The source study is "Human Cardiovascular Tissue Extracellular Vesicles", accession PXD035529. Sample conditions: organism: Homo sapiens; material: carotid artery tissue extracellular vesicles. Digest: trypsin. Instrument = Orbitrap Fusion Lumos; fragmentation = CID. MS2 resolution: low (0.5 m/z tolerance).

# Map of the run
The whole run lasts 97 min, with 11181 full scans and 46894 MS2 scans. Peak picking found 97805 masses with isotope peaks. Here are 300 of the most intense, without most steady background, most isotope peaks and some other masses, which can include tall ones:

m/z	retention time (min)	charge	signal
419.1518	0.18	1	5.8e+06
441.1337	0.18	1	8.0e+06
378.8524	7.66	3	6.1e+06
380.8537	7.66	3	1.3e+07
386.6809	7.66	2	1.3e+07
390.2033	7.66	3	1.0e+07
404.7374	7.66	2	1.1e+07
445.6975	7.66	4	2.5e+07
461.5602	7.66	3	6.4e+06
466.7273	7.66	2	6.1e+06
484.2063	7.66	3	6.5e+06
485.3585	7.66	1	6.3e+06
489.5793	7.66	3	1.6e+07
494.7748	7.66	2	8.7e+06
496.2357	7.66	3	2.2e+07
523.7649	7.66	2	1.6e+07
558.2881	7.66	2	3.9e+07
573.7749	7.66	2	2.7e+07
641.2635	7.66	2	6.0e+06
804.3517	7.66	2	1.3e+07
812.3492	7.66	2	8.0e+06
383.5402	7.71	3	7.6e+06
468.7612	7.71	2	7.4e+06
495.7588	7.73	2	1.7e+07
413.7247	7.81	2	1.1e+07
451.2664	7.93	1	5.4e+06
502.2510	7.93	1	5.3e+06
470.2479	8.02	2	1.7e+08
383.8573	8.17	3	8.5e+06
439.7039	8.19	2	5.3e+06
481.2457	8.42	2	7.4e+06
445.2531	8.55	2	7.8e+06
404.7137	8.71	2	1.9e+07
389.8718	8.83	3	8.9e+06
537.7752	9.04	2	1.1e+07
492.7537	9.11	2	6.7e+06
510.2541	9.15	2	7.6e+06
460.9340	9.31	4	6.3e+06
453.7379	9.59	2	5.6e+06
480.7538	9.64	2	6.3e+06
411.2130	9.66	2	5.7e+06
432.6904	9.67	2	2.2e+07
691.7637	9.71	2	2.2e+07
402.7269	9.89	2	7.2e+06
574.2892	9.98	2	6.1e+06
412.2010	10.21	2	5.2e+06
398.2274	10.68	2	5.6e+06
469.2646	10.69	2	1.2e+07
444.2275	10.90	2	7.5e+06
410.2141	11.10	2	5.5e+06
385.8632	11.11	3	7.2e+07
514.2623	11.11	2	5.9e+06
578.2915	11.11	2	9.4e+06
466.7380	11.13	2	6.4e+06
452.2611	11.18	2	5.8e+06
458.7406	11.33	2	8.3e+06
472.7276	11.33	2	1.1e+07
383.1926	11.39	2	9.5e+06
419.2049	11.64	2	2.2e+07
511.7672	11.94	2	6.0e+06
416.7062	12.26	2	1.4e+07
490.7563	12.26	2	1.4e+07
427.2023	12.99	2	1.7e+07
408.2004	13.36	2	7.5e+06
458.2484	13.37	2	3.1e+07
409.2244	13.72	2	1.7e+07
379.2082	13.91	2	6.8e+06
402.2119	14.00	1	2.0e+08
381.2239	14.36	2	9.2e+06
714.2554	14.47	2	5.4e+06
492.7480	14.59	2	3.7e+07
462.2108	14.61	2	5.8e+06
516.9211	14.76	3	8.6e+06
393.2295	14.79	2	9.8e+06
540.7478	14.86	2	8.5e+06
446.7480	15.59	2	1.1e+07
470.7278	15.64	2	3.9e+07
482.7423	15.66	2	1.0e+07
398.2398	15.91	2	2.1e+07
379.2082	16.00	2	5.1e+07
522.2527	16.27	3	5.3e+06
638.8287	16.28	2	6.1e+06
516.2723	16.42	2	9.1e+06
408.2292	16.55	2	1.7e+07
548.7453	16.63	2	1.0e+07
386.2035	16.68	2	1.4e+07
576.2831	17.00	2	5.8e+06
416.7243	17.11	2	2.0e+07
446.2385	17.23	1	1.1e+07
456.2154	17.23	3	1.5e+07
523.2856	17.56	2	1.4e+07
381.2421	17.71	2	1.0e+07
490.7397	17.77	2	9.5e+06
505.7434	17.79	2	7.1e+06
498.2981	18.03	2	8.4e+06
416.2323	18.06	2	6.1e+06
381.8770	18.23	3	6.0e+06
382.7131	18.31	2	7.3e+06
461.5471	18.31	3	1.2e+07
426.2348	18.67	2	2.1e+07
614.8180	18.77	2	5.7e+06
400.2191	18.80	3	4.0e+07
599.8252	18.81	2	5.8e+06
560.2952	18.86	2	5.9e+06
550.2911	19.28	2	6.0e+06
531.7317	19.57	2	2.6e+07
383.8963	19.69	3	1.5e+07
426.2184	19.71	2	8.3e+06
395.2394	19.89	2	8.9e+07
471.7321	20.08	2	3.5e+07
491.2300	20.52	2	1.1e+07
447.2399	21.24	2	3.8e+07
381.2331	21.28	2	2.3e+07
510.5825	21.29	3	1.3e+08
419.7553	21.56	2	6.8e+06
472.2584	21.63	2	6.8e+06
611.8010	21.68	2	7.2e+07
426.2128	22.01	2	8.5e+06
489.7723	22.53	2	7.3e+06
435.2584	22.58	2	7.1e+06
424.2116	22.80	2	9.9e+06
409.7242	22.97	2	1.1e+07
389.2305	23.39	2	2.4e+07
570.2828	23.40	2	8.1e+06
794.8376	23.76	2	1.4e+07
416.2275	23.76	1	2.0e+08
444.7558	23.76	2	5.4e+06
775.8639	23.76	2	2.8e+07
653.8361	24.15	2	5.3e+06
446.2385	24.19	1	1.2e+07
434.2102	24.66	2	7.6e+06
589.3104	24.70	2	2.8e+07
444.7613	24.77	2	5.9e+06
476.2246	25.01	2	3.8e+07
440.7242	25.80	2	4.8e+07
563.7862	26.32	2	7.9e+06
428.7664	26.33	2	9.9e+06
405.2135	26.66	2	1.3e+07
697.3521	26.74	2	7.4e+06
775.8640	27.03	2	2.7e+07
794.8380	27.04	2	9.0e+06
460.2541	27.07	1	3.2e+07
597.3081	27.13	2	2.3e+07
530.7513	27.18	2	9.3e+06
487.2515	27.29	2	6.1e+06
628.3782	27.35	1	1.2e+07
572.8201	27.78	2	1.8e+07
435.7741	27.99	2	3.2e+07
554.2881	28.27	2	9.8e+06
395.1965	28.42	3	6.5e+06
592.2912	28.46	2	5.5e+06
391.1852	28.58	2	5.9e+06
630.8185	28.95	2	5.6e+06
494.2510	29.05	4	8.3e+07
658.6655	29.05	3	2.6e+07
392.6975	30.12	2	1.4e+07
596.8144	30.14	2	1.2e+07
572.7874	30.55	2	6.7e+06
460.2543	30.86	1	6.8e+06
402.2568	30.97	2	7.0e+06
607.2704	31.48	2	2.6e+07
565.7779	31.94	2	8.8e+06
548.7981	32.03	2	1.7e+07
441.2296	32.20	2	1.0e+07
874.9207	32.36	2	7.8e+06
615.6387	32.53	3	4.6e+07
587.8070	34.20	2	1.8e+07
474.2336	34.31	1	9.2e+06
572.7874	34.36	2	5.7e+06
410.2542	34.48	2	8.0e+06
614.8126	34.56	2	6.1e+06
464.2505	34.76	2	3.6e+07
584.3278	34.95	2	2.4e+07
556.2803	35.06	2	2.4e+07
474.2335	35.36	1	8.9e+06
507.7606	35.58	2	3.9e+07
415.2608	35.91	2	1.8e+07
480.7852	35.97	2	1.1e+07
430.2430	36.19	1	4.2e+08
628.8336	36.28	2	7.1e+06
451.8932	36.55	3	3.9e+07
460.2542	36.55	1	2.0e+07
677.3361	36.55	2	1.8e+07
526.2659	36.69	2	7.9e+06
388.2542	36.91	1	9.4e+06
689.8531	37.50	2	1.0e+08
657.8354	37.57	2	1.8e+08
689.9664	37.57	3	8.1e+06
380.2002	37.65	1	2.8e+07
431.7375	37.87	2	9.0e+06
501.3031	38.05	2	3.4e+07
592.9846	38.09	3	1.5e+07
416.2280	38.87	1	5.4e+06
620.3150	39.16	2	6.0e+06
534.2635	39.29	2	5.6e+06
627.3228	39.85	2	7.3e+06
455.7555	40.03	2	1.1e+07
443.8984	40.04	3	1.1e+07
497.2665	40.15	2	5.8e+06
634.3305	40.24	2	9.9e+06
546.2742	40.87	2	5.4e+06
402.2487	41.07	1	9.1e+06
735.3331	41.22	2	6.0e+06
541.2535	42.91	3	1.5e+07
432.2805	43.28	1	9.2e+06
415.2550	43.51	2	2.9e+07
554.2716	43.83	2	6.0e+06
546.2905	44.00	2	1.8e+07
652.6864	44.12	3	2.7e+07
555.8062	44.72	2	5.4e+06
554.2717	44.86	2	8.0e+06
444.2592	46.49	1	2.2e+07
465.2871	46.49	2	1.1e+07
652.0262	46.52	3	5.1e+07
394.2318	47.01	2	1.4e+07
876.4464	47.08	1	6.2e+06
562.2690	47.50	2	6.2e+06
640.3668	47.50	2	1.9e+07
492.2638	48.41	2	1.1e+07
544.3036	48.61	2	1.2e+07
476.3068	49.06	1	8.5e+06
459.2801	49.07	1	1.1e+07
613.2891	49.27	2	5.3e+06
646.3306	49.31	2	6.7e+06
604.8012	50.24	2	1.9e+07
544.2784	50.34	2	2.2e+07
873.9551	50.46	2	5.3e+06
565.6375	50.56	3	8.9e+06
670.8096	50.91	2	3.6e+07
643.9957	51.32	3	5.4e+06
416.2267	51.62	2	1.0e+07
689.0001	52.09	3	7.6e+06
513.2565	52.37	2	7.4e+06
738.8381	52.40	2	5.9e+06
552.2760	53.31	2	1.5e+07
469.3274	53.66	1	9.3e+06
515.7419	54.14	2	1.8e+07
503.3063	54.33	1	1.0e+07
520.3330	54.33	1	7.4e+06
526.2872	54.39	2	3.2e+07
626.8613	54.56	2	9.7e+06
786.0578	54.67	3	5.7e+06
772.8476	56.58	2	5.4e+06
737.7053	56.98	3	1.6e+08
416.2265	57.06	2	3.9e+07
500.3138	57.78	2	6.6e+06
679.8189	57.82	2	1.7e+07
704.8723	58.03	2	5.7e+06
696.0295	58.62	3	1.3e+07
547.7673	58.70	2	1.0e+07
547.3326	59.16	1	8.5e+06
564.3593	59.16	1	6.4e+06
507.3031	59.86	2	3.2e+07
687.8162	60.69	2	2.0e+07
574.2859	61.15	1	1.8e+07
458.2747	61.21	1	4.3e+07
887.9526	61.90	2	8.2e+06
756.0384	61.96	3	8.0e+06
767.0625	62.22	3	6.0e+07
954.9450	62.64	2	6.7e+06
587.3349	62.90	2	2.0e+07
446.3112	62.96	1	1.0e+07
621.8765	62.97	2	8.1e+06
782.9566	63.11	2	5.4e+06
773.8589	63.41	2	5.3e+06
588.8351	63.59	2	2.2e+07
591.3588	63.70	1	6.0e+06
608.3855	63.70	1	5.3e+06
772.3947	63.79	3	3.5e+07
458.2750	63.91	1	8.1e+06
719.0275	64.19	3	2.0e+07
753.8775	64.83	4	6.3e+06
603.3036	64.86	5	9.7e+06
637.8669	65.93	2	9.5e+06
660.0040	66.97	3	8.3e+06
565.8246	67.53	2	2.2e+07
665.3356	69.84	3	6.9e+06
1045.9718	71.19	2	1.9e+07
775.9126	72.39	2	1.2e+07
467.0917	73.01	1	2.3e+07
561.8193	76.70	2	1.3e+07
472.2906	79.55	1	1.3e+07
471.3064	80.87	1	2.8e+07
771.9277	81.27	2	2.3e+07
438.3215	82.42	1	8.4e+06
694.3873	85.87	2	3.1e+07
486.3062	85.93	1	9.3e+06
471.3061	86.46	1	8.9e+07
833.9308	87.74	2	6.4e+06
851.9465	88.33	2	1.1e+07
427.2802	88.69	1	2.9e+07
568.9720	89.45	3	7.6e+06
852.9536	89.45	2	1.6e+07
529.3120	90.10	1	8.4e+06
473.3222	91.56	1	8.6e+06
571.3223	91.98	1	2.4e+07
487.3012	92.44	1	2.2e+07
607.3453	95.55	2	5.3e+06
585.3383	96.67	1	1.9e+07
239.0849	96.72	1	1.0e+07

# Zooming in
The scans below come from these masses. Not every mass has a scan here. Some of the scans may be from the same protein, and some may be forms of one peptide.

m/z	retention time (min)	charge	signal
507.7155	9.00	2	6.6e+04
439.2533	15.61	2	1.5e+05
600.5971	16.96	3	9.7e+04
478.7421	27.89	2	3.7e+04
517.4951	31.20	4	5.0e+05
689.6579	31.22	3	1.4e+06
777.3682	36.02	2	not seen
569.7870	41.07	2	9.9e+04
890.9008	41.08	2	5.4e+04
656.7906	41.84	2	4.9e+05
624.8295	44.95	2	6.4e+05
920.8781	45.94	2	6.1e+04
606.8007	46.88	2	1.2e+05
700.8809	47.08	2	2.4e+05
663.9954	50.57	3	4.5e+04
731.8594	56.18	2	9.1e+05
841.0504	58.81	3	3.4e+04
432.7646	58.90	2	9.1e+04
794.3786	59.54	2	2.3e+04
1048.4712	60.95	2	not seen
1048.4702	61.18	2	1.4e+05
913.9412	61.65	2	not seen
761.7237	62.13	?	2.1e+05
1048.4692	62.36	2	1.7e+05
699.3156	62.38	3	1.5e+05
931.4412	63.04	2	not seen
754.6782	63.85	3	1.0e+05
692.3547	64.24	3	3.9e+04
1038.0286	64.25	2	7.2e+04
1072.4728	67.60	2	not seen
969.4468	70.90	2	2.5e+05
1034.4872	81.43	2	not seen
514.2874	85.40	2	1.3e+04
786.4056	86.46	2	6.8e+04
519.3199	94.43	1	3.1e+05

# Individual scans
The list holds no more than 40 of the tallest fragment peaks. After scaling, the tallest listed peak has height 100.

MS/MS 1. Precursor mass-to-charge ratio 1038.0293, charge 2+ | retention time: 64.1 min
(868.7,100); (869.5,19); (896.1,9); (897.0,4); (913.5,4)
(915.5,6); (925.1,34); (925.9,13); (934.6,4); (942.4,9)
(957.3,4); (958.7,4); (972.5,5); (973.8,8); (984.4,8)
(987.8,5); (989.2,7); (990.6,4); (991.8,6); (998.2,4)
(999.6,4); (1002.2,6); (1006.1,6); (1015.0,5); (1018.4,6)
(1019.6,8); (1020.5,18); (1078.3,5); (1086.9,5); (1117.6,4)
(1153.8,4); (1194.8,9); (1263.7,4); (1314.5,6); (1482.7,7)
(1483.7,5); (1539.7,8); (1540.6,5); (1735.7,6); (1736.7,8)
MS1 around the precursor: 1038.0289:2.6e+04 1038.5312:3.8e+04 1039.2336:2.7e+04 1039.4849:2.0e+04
Match: LILPVGPAGGNQM(diox)LEQYDK
Match confidence: tentative, 40%
Peaks accounted for:
y16++	868.7
y17++	925.1
y14	1539.7
y16 M+1	1736.7
y13	1482.7
y16	1735.7
y11	1314.5
b11-NH3	972.5
y13 M+1	1483.7
y14 M+1	1540.6
b12	1117.6
b13-NH3	1263.7

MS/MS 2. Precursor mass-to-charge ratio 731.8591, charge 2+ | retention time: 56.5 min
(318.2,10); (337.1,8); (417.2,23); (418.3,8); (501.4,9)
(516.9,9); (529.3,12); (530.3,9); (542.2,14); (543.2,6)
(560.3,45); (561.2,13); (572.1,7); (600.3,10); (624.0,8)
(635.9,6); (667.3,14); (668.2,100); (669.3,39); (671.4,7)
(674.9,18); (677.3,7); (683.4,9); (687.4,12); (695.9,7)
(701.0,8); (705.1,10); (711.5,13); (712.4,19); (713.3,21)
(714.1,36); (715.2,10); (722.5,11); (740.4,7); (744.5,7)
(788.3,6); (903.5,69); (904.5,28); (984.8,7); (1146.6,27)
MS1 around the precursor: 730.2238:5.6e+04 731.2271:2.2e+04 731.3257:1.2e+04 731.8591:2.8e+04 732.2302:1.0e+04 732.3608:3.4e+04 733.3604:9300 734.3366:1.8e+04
Match: DTEDVPM(diox)ILVGNK
Match confidence: good, 85%
Peaks accounted for:
y8	903.5
b5	560.3
y8 M+1	904.5
y4	417.2
b5-H2O	542.2
b5 M+1	561.2
y3 or a3	318.2
y11++	624.0
y4 M+1	418.3
b5-H2O M+1	543.2
y7-H2O	788.3

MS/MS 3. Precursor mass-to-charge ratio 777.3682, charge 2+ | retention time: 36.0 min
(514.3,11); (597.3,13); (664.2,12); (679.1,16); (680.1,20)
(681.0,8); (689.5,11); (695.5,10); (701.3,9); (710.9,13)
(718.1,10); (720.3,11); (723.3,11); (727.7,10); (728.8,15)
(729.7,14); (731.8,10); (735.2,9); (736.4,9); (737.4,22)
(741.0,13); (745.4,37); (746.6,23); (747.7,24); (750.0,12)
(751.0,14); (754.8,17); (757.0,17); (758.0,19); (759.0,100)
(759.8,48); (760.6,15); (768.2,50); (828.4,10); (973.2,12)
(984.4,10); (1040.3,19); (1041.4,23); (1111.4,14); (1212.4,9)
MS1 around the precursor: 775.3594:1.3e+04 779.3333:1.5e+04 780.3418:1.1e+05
Match: ILDTAGQEEFGAM(ox)R
Match confidence: good, 85%
Peaks accounted for:
precursor-H2O++	768.2
y9	1040.3
y10	1111.4
y5	597.3
y12++	664.2
b5	514.3
b8	828.4
y11	1212.4

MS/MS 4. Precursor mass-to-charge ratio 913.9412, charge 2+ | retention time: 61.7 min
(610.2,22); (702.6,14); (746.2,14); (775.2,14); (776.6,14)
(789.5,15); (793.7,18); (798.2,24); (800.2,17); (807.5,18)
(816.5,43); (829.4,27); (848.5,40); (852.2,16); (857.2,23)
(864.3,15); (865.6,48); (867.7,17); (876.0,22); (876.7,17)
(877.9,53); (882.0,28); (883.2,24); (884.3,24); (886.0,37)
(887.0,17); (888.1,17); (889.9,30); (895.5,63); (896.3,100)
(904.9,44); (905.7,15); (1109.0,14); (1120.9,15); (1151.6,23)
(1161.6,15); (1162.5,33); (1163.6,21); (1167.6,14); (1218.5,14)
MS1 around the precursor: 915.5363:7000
Match: VEGLTFQQNSLNWM(diox)K
Match confidence: speculative, 20%
Next best: VEGLTFQQNSLNW(diox)MK (speculative, 10%)
The doubt is over which residue is modified.
Fragments explained for the leading candidate:
precursor-H2O++	904.9
y4	610.2
y13++	800.2

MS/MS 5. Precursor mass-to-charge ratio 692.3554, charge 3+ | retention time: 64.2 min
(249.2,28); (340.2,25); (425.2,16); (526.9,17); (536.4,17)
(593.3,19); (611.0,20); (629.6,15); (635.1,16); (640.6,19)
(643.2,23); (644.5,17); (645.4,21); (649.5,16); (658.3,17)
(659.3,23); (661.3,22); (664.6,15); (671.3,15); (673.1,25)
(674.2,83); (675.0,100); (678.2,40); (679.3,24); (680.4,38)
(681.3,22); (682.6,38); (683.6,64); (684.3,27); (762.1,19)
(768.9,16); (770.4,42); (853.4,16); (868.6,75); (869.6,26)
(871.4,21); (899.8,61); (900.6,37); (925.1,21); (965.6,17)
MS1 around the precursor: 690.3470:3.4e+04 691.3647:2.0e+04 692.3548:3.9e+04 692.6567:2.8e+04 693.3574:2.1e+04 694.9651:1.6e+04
Match: LILPVGP(ox)AGGNQM(ox)LEQYDK
Match confidence: speculative, 35%
Peaks accounted for:
y16++	868.6
y14++	770.4
b3	340.2
y17++	925.1
b15++	762.1
b6 or y9++	593.3
b5	536.4
y3	425.2

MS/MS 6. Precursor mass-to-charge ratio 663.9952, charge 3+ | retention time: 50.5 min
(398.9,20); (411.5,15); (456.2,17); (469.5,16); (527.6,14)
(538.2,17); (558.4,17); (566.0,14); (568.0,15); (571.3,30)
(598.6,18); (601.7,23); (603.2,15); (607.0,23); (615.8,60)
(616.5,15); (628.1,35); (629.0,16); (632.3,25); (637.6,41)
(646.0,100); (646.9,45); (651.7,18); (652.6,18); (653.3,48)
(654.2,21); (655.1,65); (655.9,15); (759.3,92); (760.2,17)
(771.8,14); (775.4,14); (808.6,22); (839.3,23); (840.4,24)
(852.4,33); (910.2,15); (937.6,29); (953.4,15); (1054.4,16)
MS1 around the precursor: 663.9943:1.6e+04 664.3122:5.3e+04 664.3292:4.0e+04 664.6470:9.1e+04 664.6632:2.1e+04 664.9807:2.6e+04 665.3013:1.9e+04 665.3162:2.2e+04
Match: DGDSVM(diox)VLPTIPEEEAKK
Match confidence: tentative, 40%
Peaks accounted for:
y13++	759.3
y11++	628.1
y15++	852.4
y10++	571.3
y16+++	607.0
y14++	808.6
b5-H2O	456.2

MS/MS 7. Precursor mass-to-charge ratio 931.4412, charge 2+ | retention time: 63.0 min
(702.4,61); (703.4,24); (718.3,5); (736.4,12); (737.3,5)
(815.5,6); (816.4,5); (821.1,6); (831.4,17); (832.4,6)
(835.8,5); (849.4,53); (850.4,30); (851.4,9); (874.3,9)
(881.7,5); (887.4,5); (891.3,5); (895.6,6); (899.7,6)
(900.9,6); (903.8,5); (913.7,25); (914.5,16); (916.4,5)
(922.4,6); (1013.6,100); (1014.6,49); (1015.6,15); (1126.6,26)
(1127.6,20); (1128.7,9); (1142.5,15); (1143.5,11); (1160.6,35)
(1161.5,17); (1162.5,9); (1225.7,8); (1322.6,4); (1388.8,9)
Match: DGDSVM(diox)VLPTIPEEEAK
Match confidence: good, 90%
Peaks accounted for:
y9	1013.6
y6	702.4
b8	849.4
y9 M+1	1014.6
b11	1160.6
b8 M+1	850.4
y10	1126.6
y6 M+1	703.4
y10 M+1	1127.6
b11 M+1	1161.5
b8-H2O	831.4
b11-H2O	1142.5
b7	736.4
b11-H2O M+1	1143.5
y12	1388.8
y11	1225.7
y7	815.5
precursor-H2O++	922.4
b7-H2O	718.3
b7 M+1	737.3
y8	916.4

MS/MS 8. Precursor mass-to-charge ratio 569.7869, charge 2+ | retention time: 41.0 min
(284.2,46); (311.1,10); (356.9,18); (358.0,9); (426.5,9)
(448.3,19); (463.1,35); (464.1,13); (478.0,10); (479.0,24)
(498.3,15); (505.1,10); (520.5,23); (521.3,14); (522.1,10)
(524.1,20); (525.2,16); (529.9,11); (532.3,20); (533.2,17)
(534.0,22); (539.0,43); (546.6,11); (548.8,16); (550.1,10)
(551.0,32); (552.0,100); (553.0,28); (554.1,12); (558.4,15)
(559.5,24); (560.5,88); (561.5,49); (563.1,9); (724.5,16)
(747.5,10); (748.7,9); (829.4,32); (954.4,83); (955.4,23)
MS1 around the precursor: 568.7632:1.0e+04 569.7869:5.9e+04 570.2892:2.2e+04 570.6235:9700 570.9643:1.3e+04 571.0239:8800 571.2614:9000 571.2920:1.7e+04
Match: ALDDM(diox)ISTLK
Match confidence: good, 90%
Peaks accounted for:
precursor-H2O++	560.5
y8	954.4
y8 M+1	955.4
y4	448.3
y6	724.5
y8++	478.0

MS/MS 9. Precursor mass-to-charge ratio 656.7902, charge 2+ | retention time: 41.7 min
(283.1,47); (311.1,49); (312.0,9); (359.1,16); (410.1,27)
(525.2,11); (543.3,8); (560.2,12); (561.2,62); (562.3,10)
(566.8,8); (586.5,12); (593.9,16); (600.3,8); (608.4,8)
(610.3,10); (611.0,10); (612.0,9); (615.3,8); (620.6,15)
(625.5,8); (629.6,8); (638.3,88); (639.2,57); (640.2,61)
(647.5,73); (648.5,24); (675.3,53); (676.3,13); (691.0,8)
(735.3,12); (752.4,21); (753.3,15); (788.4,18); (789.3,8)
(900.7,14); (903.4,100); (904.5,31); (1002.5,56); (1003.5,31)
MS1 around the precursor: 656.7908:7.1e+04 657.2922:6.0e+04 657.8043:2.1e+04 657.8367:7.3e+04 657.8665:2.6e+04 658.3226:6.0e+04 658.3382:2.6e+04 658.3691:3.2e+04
Match: M(diox)FVDLNPDSDK
Match confidence: good, 90%
Peaks accounted for:
y8	903.4
b5	638.3
precursor-H2O++	647.5
y5	561.2
y9	1002.5
y6	675.3
b2	311.1
a2	283.1
y9 M+1	1003.5
y8 M+1	904.5
b3	410.1
b6	752.4
y7	788.4
y6 M+1	676.3
b6-NH3	735.3
b4	525.2
a5	610.3
y5 M+1	562.3
y5-H2O	543.3
y7 M+1	789.3

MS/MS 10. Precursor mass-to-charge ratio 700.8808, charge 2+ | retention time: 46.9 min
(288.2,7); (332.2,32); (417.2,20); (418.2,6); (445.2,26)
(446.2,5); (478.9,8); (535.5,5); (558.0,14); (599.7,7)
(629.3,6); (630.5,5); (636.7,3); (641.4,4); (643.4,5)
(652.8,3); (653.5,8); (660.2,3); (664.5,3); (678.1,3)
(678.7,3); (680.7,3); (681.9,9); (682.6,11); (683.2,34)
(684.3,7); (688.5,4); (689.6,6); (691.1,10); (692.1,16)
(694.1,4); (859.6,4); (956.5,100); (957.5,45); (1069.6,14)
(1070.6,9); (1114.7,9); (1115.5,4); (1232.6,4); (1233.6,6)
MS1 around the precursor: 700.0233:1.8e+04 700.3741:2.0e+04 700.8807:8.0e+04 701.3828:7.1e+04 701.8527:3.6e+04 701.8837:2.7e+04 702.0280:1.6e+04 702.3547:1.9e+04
Match: DAWASEGLLAVLR
Match confidence: fair, 65%
Peaks accounted for:
y9	957.5
precursor-H2O++	692.1
y2	288.2
y12++	643.4
b6	660.2

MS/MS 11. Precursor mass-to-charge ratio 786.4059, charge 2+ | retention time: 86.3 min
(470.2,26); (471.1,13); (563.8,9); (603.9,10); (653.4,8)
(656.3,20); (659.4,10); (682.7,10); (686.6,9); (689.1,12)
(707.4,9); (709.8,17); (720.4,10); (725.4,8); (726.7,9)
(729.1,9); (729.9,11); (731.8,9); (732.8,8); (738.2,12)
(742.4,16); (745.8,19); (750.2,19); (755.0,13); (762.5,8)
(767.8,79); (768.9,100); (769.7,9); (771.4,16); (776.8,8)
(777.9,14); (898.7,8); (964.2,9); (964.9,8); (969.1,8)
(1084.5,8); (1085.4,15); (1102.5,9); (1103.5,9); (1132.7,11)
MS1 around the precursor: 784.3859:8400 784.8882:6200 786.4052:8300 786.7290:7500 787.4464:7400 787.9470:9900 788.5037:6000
Match: M(diox)FESFIESVPLLK
Match confidence: tentative, 40%
Peaks accounted for:
y4	470.2
y6	656.3
y10	1132.7
b9	1102.5
b9-H2O	1084.5
y8	898.7

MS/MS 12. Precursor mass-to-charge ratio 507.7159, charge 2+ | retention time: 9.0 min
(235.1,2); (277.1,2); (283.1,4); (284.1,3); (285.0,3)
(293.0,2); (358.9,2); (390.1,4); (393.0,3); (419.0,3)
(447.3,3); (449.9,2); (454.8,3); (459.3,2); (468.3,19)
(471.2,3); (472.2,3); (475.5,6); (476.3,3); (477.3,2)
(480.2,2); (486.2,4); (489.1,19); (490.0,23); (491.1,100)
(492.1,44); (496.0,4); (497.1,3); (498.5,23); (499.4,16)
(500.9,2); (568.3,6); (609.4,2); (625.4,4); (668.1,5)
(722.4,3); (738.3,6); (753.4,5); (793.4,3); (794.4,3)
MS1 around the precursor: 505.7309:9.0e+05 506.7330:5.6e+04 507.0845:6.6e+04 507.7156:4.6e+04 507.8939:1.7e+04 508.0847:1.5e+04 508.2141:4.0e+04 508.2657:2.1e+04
Match: M(ox)ELEAM(diox)SR
Match confidence: speculative, 35%
Peaks accounted for:
precursor-H2O++	498.5
y6	738.3
b6	753.4
b3	390.1
y5	625.4
b2	277.1

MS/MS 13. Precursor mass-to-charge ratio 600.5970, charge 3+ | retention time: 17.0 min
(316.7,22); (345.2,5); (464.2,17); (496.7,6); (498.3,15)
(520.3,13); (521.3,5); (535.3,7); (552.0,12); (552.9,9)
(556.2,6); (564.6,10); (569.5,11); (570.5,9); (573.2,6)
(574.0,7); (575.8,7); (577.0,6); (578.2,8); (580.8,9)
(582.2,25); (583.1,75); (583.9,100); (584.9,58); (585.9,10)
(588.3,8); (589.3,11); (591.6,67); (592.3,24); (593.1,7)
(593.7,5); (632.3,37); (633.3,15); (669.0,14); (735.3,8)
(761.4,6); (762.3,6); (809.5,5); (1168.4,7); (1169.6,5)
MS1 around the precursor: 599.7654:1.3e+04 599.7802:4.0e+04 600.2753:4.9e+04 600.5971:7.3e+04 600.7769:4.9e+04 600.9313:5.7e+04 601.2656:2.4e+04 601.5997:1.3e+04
Match: RPDEVPDDDEPAGPM(diox)K
Match confidence: speculative, 35%
Peaks accounted for:
y6	632.3
y6++	316.7
y4	464.2
b4	498.3
b12++	669.0
b9++	520.3
b10-H2O++	575.8
b10	1168.4
y5	535.3
y9++	496.7
y7	761.4
b10 M+1	1169.6
b7	809.5

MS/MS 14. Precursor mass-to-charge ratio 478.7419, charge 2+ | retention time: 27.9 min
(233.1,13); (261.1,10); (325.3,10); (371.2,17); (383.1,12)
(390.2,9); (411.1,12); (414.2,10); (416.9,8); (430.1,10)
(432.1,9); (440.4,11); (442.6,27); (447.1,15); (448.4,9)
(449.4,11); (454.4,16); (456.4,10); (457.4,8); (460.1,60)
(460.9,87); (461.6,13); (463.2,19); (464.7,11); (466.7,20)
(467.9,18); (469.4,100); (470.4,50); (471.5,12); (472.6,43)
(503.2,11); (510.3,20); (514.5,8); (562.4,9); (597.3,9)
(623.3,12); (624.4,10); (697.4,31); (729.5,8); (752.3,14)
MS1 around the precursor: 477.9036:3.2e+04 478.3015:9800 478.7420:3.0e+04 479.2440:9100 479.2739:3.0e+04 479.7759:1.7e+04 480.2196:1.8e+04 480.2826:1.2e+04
Match: FGELVM(diox)TK
Match confidence: fair, 75%
Peaks accounted for:
precursor-H2O++	469.4
y4	510.3
b4	447.1
y6	752.3
y3	411.1
y5	623.3

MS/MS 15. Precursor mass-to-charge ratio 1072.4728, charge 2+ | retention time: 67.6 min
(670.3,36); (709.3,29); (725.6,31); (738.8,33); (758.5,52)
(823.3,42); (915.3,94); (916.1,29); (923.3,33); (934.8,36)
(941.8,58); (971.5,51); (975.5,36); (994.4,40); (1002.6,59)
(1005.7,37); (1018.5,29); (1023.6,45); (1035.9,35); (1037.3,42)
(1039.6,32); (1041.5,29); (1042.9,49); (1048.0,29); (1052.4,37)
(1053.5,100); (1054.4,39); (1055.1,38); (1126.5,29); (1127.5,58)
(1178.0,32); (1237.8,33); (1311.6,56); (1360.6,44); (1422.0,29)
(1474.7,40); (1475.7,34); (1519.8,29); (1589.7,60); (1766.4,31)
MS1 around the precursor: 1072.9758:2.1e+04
Match: APEAWDYGQGFVNEEM(diox)IR
Match confidence: speculative, 35%
Peaks accounted for:
y13	1589.7
y11	1311.6
y6	823.3
y12	1474.7
b6	670.3
y12 M+1	1475.7
y9	1126.5
y5	709.3
b9	1018.5

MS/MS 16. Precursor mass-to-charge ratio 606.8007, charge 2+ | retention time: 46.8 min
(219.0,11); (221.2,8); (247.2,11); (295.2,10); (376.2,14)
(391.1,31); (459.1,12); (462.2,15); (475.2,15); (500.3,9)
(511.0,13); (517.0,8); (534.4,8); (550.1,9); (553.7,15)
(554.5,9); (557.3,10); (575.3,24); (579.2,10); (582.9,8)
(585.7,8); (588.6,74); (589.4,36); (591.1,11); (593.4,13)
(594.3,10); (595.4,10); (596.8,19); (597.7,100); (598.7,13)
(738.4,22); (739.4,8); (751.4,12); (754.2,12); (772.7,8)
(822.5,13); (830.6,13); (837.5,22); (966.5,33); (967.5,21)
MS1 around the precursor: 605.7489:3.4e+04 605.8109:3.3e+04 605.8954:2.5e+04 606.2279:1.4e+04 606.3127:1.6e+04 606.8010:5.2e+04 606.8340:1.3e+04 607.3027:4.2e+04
Match: VFEVM(diox)LATDR
Match confidence: good, 90%
Peaks accounted for:
precursor-H2O++	597.7
y8	966.5
y3	391.1
y5	575.3
y7	837.5
y6	738.4
y8 M+1	967.5
y4	462.2
b4	475.2
b3	376.2
b7	822.5
b6	751.4
a2	219.0
b2	247.2
y9++ or y5-H2O	557.3
y6 M+1	739.4

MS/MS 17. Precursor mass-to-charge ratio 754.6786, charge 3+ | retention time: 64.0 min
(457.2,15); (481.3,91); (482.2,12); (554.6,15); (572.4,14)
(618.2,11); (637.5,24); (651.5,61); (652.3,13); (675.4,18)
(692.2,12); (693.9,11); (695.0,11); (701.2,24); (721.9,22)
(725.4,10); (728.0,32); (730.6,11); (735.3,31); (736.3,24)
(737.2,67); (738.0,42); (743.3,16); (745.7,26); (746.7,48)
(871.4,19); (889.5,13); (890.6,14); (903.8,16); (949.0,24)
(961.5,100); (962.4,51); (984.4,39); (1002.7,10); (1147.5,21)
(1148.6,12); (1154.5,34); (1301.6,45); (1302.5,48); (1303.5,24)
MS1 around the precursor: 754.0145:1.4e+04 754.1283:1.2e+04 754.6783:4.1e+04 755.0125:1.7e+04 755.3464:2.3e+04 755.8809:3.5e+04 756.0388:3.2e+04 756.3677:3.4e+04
Match: IM(ox)YSH(ox)LVDYFPEYDGPQR
Match confidence: speculative, 35%
Peaks accounted for:
y8	961.5
y8++	481.3
b10++	651.5
y8 M+1	962.4
b10	1301.6
b9	1154.5
y6	735.3
b14++	903.8
y12++	743.3
y4	457.2
y9++	554.6
y5	572.4
y11++	693.9

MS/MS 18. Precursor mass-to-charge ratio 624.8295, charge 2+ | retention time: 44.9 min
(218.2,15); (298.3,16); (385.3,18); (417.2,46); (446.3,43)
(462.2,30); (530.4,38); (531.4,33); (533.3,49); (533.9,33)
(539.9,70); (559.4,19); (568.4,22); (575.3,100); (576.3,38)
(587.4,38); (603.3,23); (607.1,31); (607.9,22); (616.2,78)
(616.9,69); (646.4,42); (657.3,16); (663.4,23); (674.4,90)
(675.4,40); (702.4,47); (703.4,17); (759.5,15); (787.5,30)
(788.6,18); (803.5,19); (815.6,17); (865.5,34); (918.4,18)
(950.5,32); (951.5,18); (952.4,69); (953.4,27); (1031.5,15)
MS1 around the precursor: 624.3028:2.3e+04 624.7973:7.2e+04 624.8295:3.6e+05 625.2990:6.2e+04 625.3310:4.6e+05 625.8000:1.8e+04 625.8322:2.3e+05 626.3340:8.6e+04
Match: LGQM(diox)LVEDIAK
Match confidence: good, 90%
Peaks accounted for:
y5	575.3
y6	674.4
precursor-H2O++	616.2
y9++	539.9
y4	446.3
y6 M+1	675.4
y5 M+1	576.3
y8	950.5
b4	462.2
y7	787.5
y10++	568.4
y10-H2O++	559.4
b7	803.5
y8 M+1	951.5
y7-H2O++	385.3
b8	918.4
y7 M+1	788.6
b6-NH3 or y6-NH3	657.3
b9	1031.5
y2	218.2

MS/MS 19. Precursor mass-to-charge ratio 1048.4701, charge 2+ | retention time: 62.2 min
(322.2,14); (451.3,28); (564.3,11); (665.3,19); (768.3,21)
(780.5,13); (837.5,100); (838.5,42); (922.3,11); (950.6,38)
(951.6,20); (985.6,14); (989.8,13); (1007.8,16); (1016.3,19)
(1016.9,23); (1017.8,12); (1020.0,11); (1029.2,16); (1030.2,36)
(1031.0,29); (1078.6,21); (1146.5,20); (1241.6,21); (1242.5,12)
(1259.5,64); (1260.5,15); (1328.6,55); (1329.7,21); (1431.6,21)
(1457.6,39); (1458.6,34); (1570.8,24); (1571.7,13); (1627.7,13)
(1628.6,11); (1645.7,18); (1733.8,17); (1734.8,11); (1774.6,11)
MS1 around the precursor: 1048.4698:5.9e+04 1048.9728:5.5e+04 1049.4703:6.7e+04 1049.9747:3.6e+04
Match: M(ox)SQYLESM(diox)QIGDTIEFR
Match confidence: good, 90%
Peaks accounted for:
y7	837.5
b10	1259.5
y11	1328.6
y7 M+1	838.5
y12	1457.6
y8	950.6
y12 M+1	1458.6
y3	451.3
y13	1570.8
y9	1078.6
b6	768.3
b12	1431.6
y10	1241.6
y11 M+1	1329.7
b9	1146.5
y8 M+1	951.6
y5	665.3
b14	1645.7
y14	1733.8
b10 M+1	1260.5
y2	322.2
b14-H2O	1627.7
y13 M+1	1571.7
y6	780.5
y14 M+1	1734.8
y4	564.3
b15	1774.6

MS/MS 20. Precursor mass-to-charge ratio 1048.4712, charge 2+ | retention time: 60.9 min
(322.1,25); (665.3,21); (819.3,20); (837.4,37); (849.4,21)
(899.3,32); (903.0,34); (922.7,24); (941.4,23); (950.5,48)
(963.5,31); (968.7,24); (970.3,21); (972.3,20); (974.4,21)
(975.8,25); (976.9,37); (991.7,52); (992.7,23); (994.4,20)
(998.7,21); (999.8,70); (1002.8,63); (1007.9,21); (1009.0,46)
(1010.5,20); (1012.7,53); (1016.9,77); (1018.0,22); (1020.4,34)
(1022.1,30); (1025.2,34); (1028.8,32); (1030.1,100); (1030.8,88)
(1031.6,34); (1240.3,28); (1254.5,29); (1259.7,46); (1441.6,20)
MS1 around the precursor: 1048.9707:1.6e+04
Match: M(diox)SQYLESM(ox)QIGDTIEFR
Match confidence: tentative, 40%
Peaks accounted for:
y8	950.5
b10	1259.7
y7	837.4
y2	322.1
y5	665.3
y12	1441.6
y7-H2O	819.3

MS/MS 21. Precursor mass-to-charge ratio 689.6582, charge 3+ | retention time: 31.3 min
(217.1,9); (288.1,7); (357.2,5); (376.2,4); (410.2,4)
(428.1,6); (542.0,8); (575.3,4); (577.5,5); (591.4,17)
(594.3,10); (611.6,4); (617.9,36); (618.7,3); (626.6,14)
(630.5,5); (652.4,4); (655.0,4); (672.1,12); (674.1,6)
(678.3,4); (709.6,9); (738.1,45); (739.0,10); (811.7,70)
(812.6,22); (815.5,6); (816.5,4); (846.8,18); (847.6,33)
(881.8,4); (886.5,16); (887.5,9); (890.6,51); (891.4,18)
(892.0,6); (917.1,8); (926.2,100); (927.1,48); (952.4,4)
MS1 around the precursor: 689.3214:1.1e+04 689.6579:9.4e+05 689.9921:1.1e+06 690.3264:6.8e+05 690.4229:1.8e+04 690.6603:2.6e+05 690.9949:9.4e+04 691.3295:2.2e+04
Match: SEASAFGASHHVAYFEASAK
Match confidence: firm, 99%
Peaks accounted for:
y18++	926.2
y15++	811.7
y17++	890.6
y14++	738.1
y18+++ or b13-H2O++	617.9
y16++ or b16++	846.8
b12++	591.4
y8	886.5
b13++	626.6
y17+++	594.3
b2	217.1
y13++	709.6
y8 M+1	887.5
b11++	542.0
b3	288.1
y12++	674.1
y7	815.5
b5-H2O	428.1
y11++	630.5
b4-H2O	357.2
y4	376.2
b6-H2O	575.3
y6	652.4
y7 M+1	816.5

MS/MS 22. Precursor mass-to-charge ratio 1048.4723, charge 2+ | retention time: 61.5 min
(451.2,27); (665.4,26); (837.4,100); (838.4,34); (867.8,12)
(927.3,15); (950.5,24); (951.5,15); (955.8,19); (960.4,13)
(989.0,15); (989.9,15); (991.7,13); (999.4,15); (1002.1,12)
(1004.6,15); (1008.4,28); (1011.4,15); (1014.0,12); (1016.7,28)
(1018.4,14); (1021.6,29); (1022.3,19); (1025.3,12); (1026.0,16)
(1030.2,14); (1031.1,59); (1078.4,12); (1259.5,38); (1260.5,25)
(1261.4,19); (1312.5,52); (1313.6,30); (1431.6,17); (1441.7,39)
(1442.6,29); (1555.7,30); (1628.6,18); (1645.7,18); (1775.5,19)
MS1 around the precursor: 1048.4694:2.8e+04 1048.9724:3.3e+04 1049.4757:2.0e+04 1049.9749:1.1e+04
Match: M(diox)SQYLESM(ox)QIGDTIEFR
Match confidence: speculative, 35%
Peaks accounted for:
y7	837.4
y11	1312.5
y12	1441.7
b10	1259.5
y7 M+1	838.4
y11 M+1	1313.6
y12 M+1	1442.6
y3	451.2
y5	665.4
b10 M+1	1260.5
y8	950.5
b14	1645.7
b14-NH3	1628.6
b12	1431.6
y8 M+1	951.5
b8	1018.4
y9	1078.4

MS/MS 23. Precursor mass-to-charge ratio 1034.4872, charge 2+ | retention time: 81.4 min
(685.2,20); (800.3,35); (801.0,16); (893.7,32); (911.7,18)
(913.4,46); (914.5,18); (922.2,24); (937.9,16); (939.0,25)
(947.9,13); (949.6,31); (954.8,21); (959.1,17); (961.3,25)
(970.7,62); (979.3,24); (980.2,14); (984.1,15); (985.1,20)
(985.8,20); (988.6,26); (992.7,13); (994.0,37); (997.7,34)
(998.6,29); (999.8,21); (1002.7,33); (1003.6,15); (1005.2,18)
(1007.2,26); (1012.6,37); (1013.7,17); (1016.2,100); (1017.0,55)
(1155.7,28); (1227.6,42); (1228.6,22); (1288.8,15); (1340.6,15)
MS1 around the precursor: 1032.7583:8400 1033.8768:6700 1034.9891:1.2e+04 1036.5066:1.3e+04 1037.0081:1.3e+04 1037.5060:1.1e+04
Match: NLDQEQLSQVLDAM(diox)FER
Match confidence: tentative, 40%
Peaks accounted for:
y7	913.4
y10	1227.6
y8	1012.6
y6	800.3
b10	1155.7
y10 M+1	1228.6
y5	685.2
y7 M+1	914.5
y8 M+1	1013.7
y11	1340.6

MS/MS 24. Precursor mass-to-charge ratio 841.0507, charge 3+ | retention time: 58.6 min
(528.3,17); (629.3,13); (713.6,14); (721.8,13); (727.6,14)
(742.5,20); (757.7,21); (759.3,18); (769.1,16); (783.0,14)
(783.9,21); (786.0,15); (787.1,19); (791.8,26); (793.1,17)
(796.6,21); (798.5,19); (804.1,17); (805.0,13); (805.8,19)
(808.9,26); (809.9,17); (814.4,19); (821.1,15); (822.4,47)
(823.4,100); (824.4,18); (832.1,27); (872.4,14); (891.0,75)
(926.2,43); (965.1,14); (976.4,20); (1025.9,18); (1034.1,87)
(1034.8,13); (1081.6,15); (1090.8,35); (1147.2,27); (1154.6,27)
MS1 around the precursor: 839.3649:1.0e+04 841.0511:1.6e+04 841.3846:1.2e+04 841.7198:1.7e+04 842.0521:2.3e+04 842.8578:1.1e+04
Match: LDILDTAGQEEFGAM(ox)REQYM(diox)R
Match confidence: speculative, 35%
Peaks accounted for:
y17++	1034.1
y15++	926.2
y18++	1090.8
y19++	1147.2
b7	742.5
y16++	976.4
y18+++	727.6
y4	629.3

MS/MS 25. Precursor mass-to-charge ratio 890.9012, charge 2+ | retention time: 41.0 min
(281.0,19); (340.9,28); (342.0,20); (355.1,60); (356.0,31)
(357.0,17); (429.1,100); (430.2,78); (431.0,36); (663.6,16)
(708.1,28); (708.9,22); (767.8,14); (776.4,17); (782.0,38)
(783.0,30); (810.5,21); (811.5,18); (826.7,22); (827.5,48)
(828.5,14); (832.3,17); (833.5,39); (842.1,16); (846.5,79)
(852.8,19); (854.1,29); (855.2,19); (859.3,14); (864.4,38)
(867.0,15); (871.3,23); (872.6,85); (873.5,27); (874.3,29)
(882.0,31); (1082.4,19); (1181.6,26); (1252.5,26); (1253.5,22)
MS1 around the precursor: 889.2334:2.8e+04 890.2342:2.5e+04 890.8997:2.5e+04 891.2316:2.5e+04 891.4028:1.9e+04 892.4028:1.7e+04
Match: SEASAFGASHHVAYFEA
Match confidence: fair, 65%
Peaks accounted for:
b16++	846.5
b15++	782.0
precursor-H2O++	882.0
b12	1181.6
b13	1252.5
b13 M+1	1253.5
b11	1082.4

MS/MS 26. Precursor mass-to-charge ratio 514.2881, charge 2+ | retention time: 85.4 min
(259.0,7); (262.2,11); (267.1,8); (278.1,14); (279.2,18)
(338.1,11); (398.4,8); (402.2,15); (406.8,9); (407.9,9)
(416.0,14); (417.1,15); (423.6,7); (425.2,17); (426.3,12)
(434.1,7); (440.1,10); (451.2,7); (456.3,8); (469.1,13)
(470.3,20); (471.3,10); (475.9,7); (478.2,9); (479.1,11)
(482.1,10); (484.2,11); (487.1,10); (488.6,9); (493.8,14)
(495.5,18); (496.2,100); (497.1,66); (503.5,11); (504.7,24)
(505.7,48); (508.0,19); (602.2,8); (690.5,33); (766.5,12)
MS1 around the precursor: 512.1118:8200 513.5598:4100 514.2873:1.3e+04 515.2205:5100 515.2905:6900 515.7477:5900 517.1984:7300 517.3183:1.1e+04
Match: (pyro)-QLLSDLIDK
Match confidence: firm, 98%
Peaks accounted for:
precursor-H2O++	505.7
y6	690.5
b4	425.2
b7	766.5
y2	262.2
b3	338.1

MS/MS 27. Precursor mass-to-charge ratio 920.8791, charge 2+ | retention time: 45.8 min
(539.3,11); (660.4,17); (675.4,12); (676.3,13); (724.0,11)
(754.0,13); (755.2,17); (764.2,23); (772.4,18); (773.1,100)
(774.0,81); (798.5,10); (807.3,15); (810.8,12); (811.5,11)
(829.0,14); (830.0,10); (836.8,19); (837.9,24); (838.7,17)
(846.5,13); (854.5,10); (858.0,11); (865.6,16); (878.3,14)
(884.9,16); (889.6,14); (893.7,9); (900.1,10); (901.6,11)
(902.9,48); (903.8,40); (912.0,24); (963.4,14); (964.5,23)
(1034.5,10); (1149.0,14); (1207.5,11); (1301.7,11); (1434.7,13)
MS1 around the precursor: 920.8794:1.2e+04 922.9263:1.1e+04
Match: GDRSEDFGVNEDLADSD
Match confidence: good, 90%
Peaks accounted for:
precursor-H2O++	912.0
y7	764.2
b6	660.4
b7	807.3
y8	878.3
b9	963.4
b13	1434.7
b10++	539.3
b16++	854.5
y10	1034.5

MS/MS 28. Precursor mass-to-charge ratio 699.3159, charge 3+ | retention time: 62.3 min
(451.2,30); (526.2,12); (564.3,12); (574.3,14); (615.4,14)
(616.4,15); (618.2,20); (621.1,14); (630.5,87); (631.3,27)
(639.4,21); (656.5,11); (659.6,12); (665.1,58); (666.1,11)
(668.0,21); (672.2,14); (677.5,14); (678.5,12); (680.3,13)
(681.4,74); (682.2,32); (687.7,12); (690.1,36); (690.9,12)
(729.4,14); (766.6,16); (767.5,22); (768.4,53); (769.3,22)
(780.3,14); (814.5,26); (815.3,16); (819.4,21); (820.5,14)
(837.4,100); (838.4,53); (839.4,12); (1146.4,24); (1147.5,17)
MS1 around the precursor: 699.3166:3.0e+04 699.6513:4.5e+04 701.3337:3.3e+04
The same neutral mass as scan 19, at another charge and at about the same time. The peaks in common include scan 19's b6, b9, y3, y4, y6 and y7.
Match: M(ox)SQYLESM(diox)QIGDTIEFR
Match confidence: good, 85%
Peaks accounted for:
y7	837.4
b10++	630.5
y11++	665.1
b6	768.4
y7 M+1	838.4
y3	451.2
b14-H2O++	814.5
b9	1146.4
b6 M+1	769.3
y7-H2O	819.4
b5	639.4
b9 M+1	1147.5
y6	780.3
y7-H2O M+1	820.5
y12++	729.4
y4	564.3
b4	526.2

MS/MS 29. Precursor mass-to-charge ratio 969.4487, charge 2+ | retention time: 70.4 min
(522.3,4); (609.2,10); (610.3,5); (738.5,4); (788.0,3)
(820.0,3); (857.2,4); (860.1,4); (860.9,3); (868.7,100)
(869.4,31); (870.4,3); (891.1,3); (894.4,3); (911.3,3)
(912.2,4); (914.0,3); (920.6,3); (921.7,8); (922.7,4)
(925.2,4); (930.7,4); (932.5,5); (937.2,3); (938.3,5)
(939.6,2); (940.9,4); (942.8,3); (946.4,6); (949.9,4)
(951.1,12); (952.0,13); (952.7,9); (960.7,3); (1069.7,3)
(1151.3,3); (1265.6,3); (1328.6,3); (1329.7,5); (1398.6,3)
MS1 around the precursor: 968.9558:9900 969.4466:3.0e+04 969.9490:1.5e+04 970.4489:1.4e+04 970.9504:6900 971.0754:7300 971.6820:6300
Match: none found

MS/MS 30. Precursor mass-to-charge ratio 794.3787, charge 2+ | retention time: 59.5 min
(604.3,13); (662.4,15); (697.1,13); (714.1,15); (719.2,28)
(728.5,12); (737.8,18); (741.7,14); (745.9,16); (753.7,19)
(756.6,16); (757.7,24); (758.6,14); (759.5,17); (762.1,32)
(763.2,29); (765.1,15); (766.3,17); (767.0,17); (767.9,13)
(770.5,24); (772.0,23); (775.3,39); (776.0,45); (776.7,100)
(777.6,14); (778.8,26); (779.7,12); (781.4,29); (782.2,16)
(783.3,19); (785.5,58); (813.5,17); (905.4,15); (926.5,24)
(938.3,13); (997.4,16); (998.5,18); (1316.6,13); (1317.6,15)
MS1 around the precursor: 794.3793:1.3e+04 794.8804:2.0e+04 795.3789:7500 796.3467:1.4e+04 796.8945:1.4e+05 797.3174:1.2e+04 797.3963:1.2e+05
Match: GSFGELALM(diox)YNTPR
Match confidence: tentative, 40%
Peaks accounted for:
precursor-H2O++	785.5
b8	775.3
y7	926.5
y6	813.5
y8	997.4
b7	662.4
b12	1316.6
b9	938.3

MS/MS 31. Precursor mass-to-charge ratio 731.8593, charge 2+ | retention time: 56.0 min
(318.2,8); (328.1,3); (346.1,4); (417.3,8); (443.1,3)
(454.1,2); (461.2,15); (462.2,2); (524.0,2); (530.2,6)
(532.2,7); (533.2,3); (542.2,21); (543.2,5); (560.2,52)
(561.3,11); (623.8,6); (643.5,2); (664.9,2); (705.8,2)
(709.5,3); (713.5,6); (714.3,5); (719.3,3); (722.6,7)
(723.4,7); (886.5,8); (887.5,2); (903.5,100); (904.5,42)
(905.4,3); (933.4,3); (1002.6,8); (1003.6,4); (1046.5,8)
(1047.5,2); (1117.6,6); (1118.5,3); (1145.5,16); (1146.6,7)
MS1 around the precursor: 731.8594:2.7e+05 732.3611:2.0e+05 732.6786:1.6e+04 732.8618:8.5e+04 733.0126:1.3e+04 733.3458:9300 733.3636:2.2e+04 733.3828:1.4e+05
Same precursor as scan 2. A modification may sit on another residue here, which would move the fragments between the two sites. Shared peaks include that scan's b5, y4, y8 and y11++.
Match: DTEDVP(ox)M(ox)ILVGNK
Match confidence: good, 90%
Peaks accounted for:
y8	903.5
b5	560.2
y8 M+1	904.5
b5-H2O	542.2
b10	1145.5
b4	461.2
b5 M+1	561.3
y3 or a3	318.2
y8-NH3	886.5
y9	1002.6
b9	1046.5
y4	417.3
b10 M+1	1146.6
a5	532.2
y5	530.2
y10	1117.6
y11++	623.8
y9 M+1	1003.6
b3	346.1
y10 M+1	1118.5
b4-H2O	443.1
b3-H2O	328.1
b8	933.4
b4 M+1	462.2
y6	643.5
b9 M+1	1047.5
y8-NH3 M+1	887.5

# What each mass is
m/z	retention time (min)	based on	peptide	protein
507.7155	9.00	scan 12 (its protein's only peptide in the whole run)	M(ox)ELEAM(diox)SR (only a guess)	TMEM258, if the peptide is right (rests on one peptide)
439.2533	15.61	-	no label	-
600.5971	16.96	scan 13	RPDEVPDDDEPAGPM(diox)K (only a guess)	NPTN, if the peptide is right
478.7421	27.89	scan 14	FGELVM(diox)TK (uncertain)	HADHA, if the peptide is right
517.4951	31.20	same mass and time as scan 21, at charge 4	SEASAFGASHHVAYFEASAK	RRAS
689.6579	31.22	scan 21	SEASAFGASHHVAYFEASAK	RRAS
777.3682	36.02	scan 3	ILDTAGQEEFGAM(ox)R	RRAS (or a close relative)
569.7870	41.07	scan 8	ALDDM(diox)ISTLK	CCT3
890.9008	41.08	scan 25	SEASAFGASHHVAYFEA (uncertain)	RRAS, if the peptide is right
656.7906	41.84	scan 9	M(diox)FVDLNPDSDK	GNAQ (or a close relative)
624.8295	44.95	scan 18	LGQM(diox)LVEDIAK	GGT5
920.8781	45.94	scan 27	GDRSEDFGVNEDLADSD	ANXA1
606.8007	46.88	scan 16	VFEVM(diox)LATDR	PCMT1
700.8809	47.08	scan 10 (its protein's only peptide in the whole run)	DAWASEGLLAVLR (uncertain)	RCCD1, if the peptide is right (rests on one peptide)
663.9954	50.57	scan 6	DGDSVM(diox)VLPTIPEEEAKK (only a guess)	PRDX6, if the peptide is right
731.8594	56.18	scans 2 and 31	DTEDVP(ox)M(ox)ILVGNK	RAP1A
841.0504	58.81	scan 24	LDILDTAGQEEFGAM(ox)REQYM(diox)R (only a guess)	RRAS (or a close relative), if the peptide is right
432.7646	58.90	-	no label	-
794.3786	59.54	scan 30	GSFGELALM(diox)YNTPR (only a guess)	PRKAR2A (or a close relative), if the peptide is right
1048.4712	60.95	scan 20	M(diox)SQYLESM(ox)QIGDTIEFR (only a guess)	CYB5R3, if the peptide is right
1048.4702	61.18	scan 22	M(diox)SQYLESM(ox)QIGDTIEFR (only a guess)	CYB5R3, if the peptide is right
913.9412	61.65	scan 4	VEGLTFQQNSLNWM(diox)K (only a guess)	AGT, if the peptide is right
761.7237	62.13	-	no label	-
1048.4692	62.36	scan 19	M(ox)SQYLESM(diox)QIGDTIEFR	CYB5R3
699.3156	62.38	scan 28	M(ox)SQYLESM(diox)QIGDTIEFR	CYB5R3
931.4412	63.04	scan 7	DGDSVM(diox)VLPTIPEEEAK	PRDX6
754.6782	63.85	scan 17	IM(ox)YSH(ox)LVDYFPEYDGPQR (only a guess)	GNAQ, if the peptide is right
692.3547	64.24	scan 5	LILPVGP(ox)AGGNQM(ox)LEQYDK (only a guess)	PCMT1, if the peptide is right
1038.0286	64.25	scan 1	LILPVGPAGGNQM(diox)LEQYDK (only a guess)	PCMT1, if the peptide is right
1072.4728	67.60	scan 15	APEAWDYGQGFVNEEM(diox)IR (only a guess)	CYB5R3, if the peptide is right
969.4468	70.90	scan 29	no label	-
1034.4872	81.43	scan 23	NLDQEQLSQVLDAM(diox)FER (only a guess)	PRKAR2A, if the peptide is right
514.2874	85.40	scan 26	(pyro)-QLLSDLIDK	PLXNA2
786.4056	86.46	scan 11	M(diox)FESFIESVPLLK (only a guess)	PRKAR2A, if the peptide is right
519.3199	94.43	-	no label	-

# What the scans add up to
- Scans 3 and 21: 2 peptides of Ras-related protein R-Ras (RRAS, P10301). These scans cover residues 81-94 and 155-174 of its 218 residues. 1 of the peptides could also come from a close relative. Scans 24 and 25 may belong here too.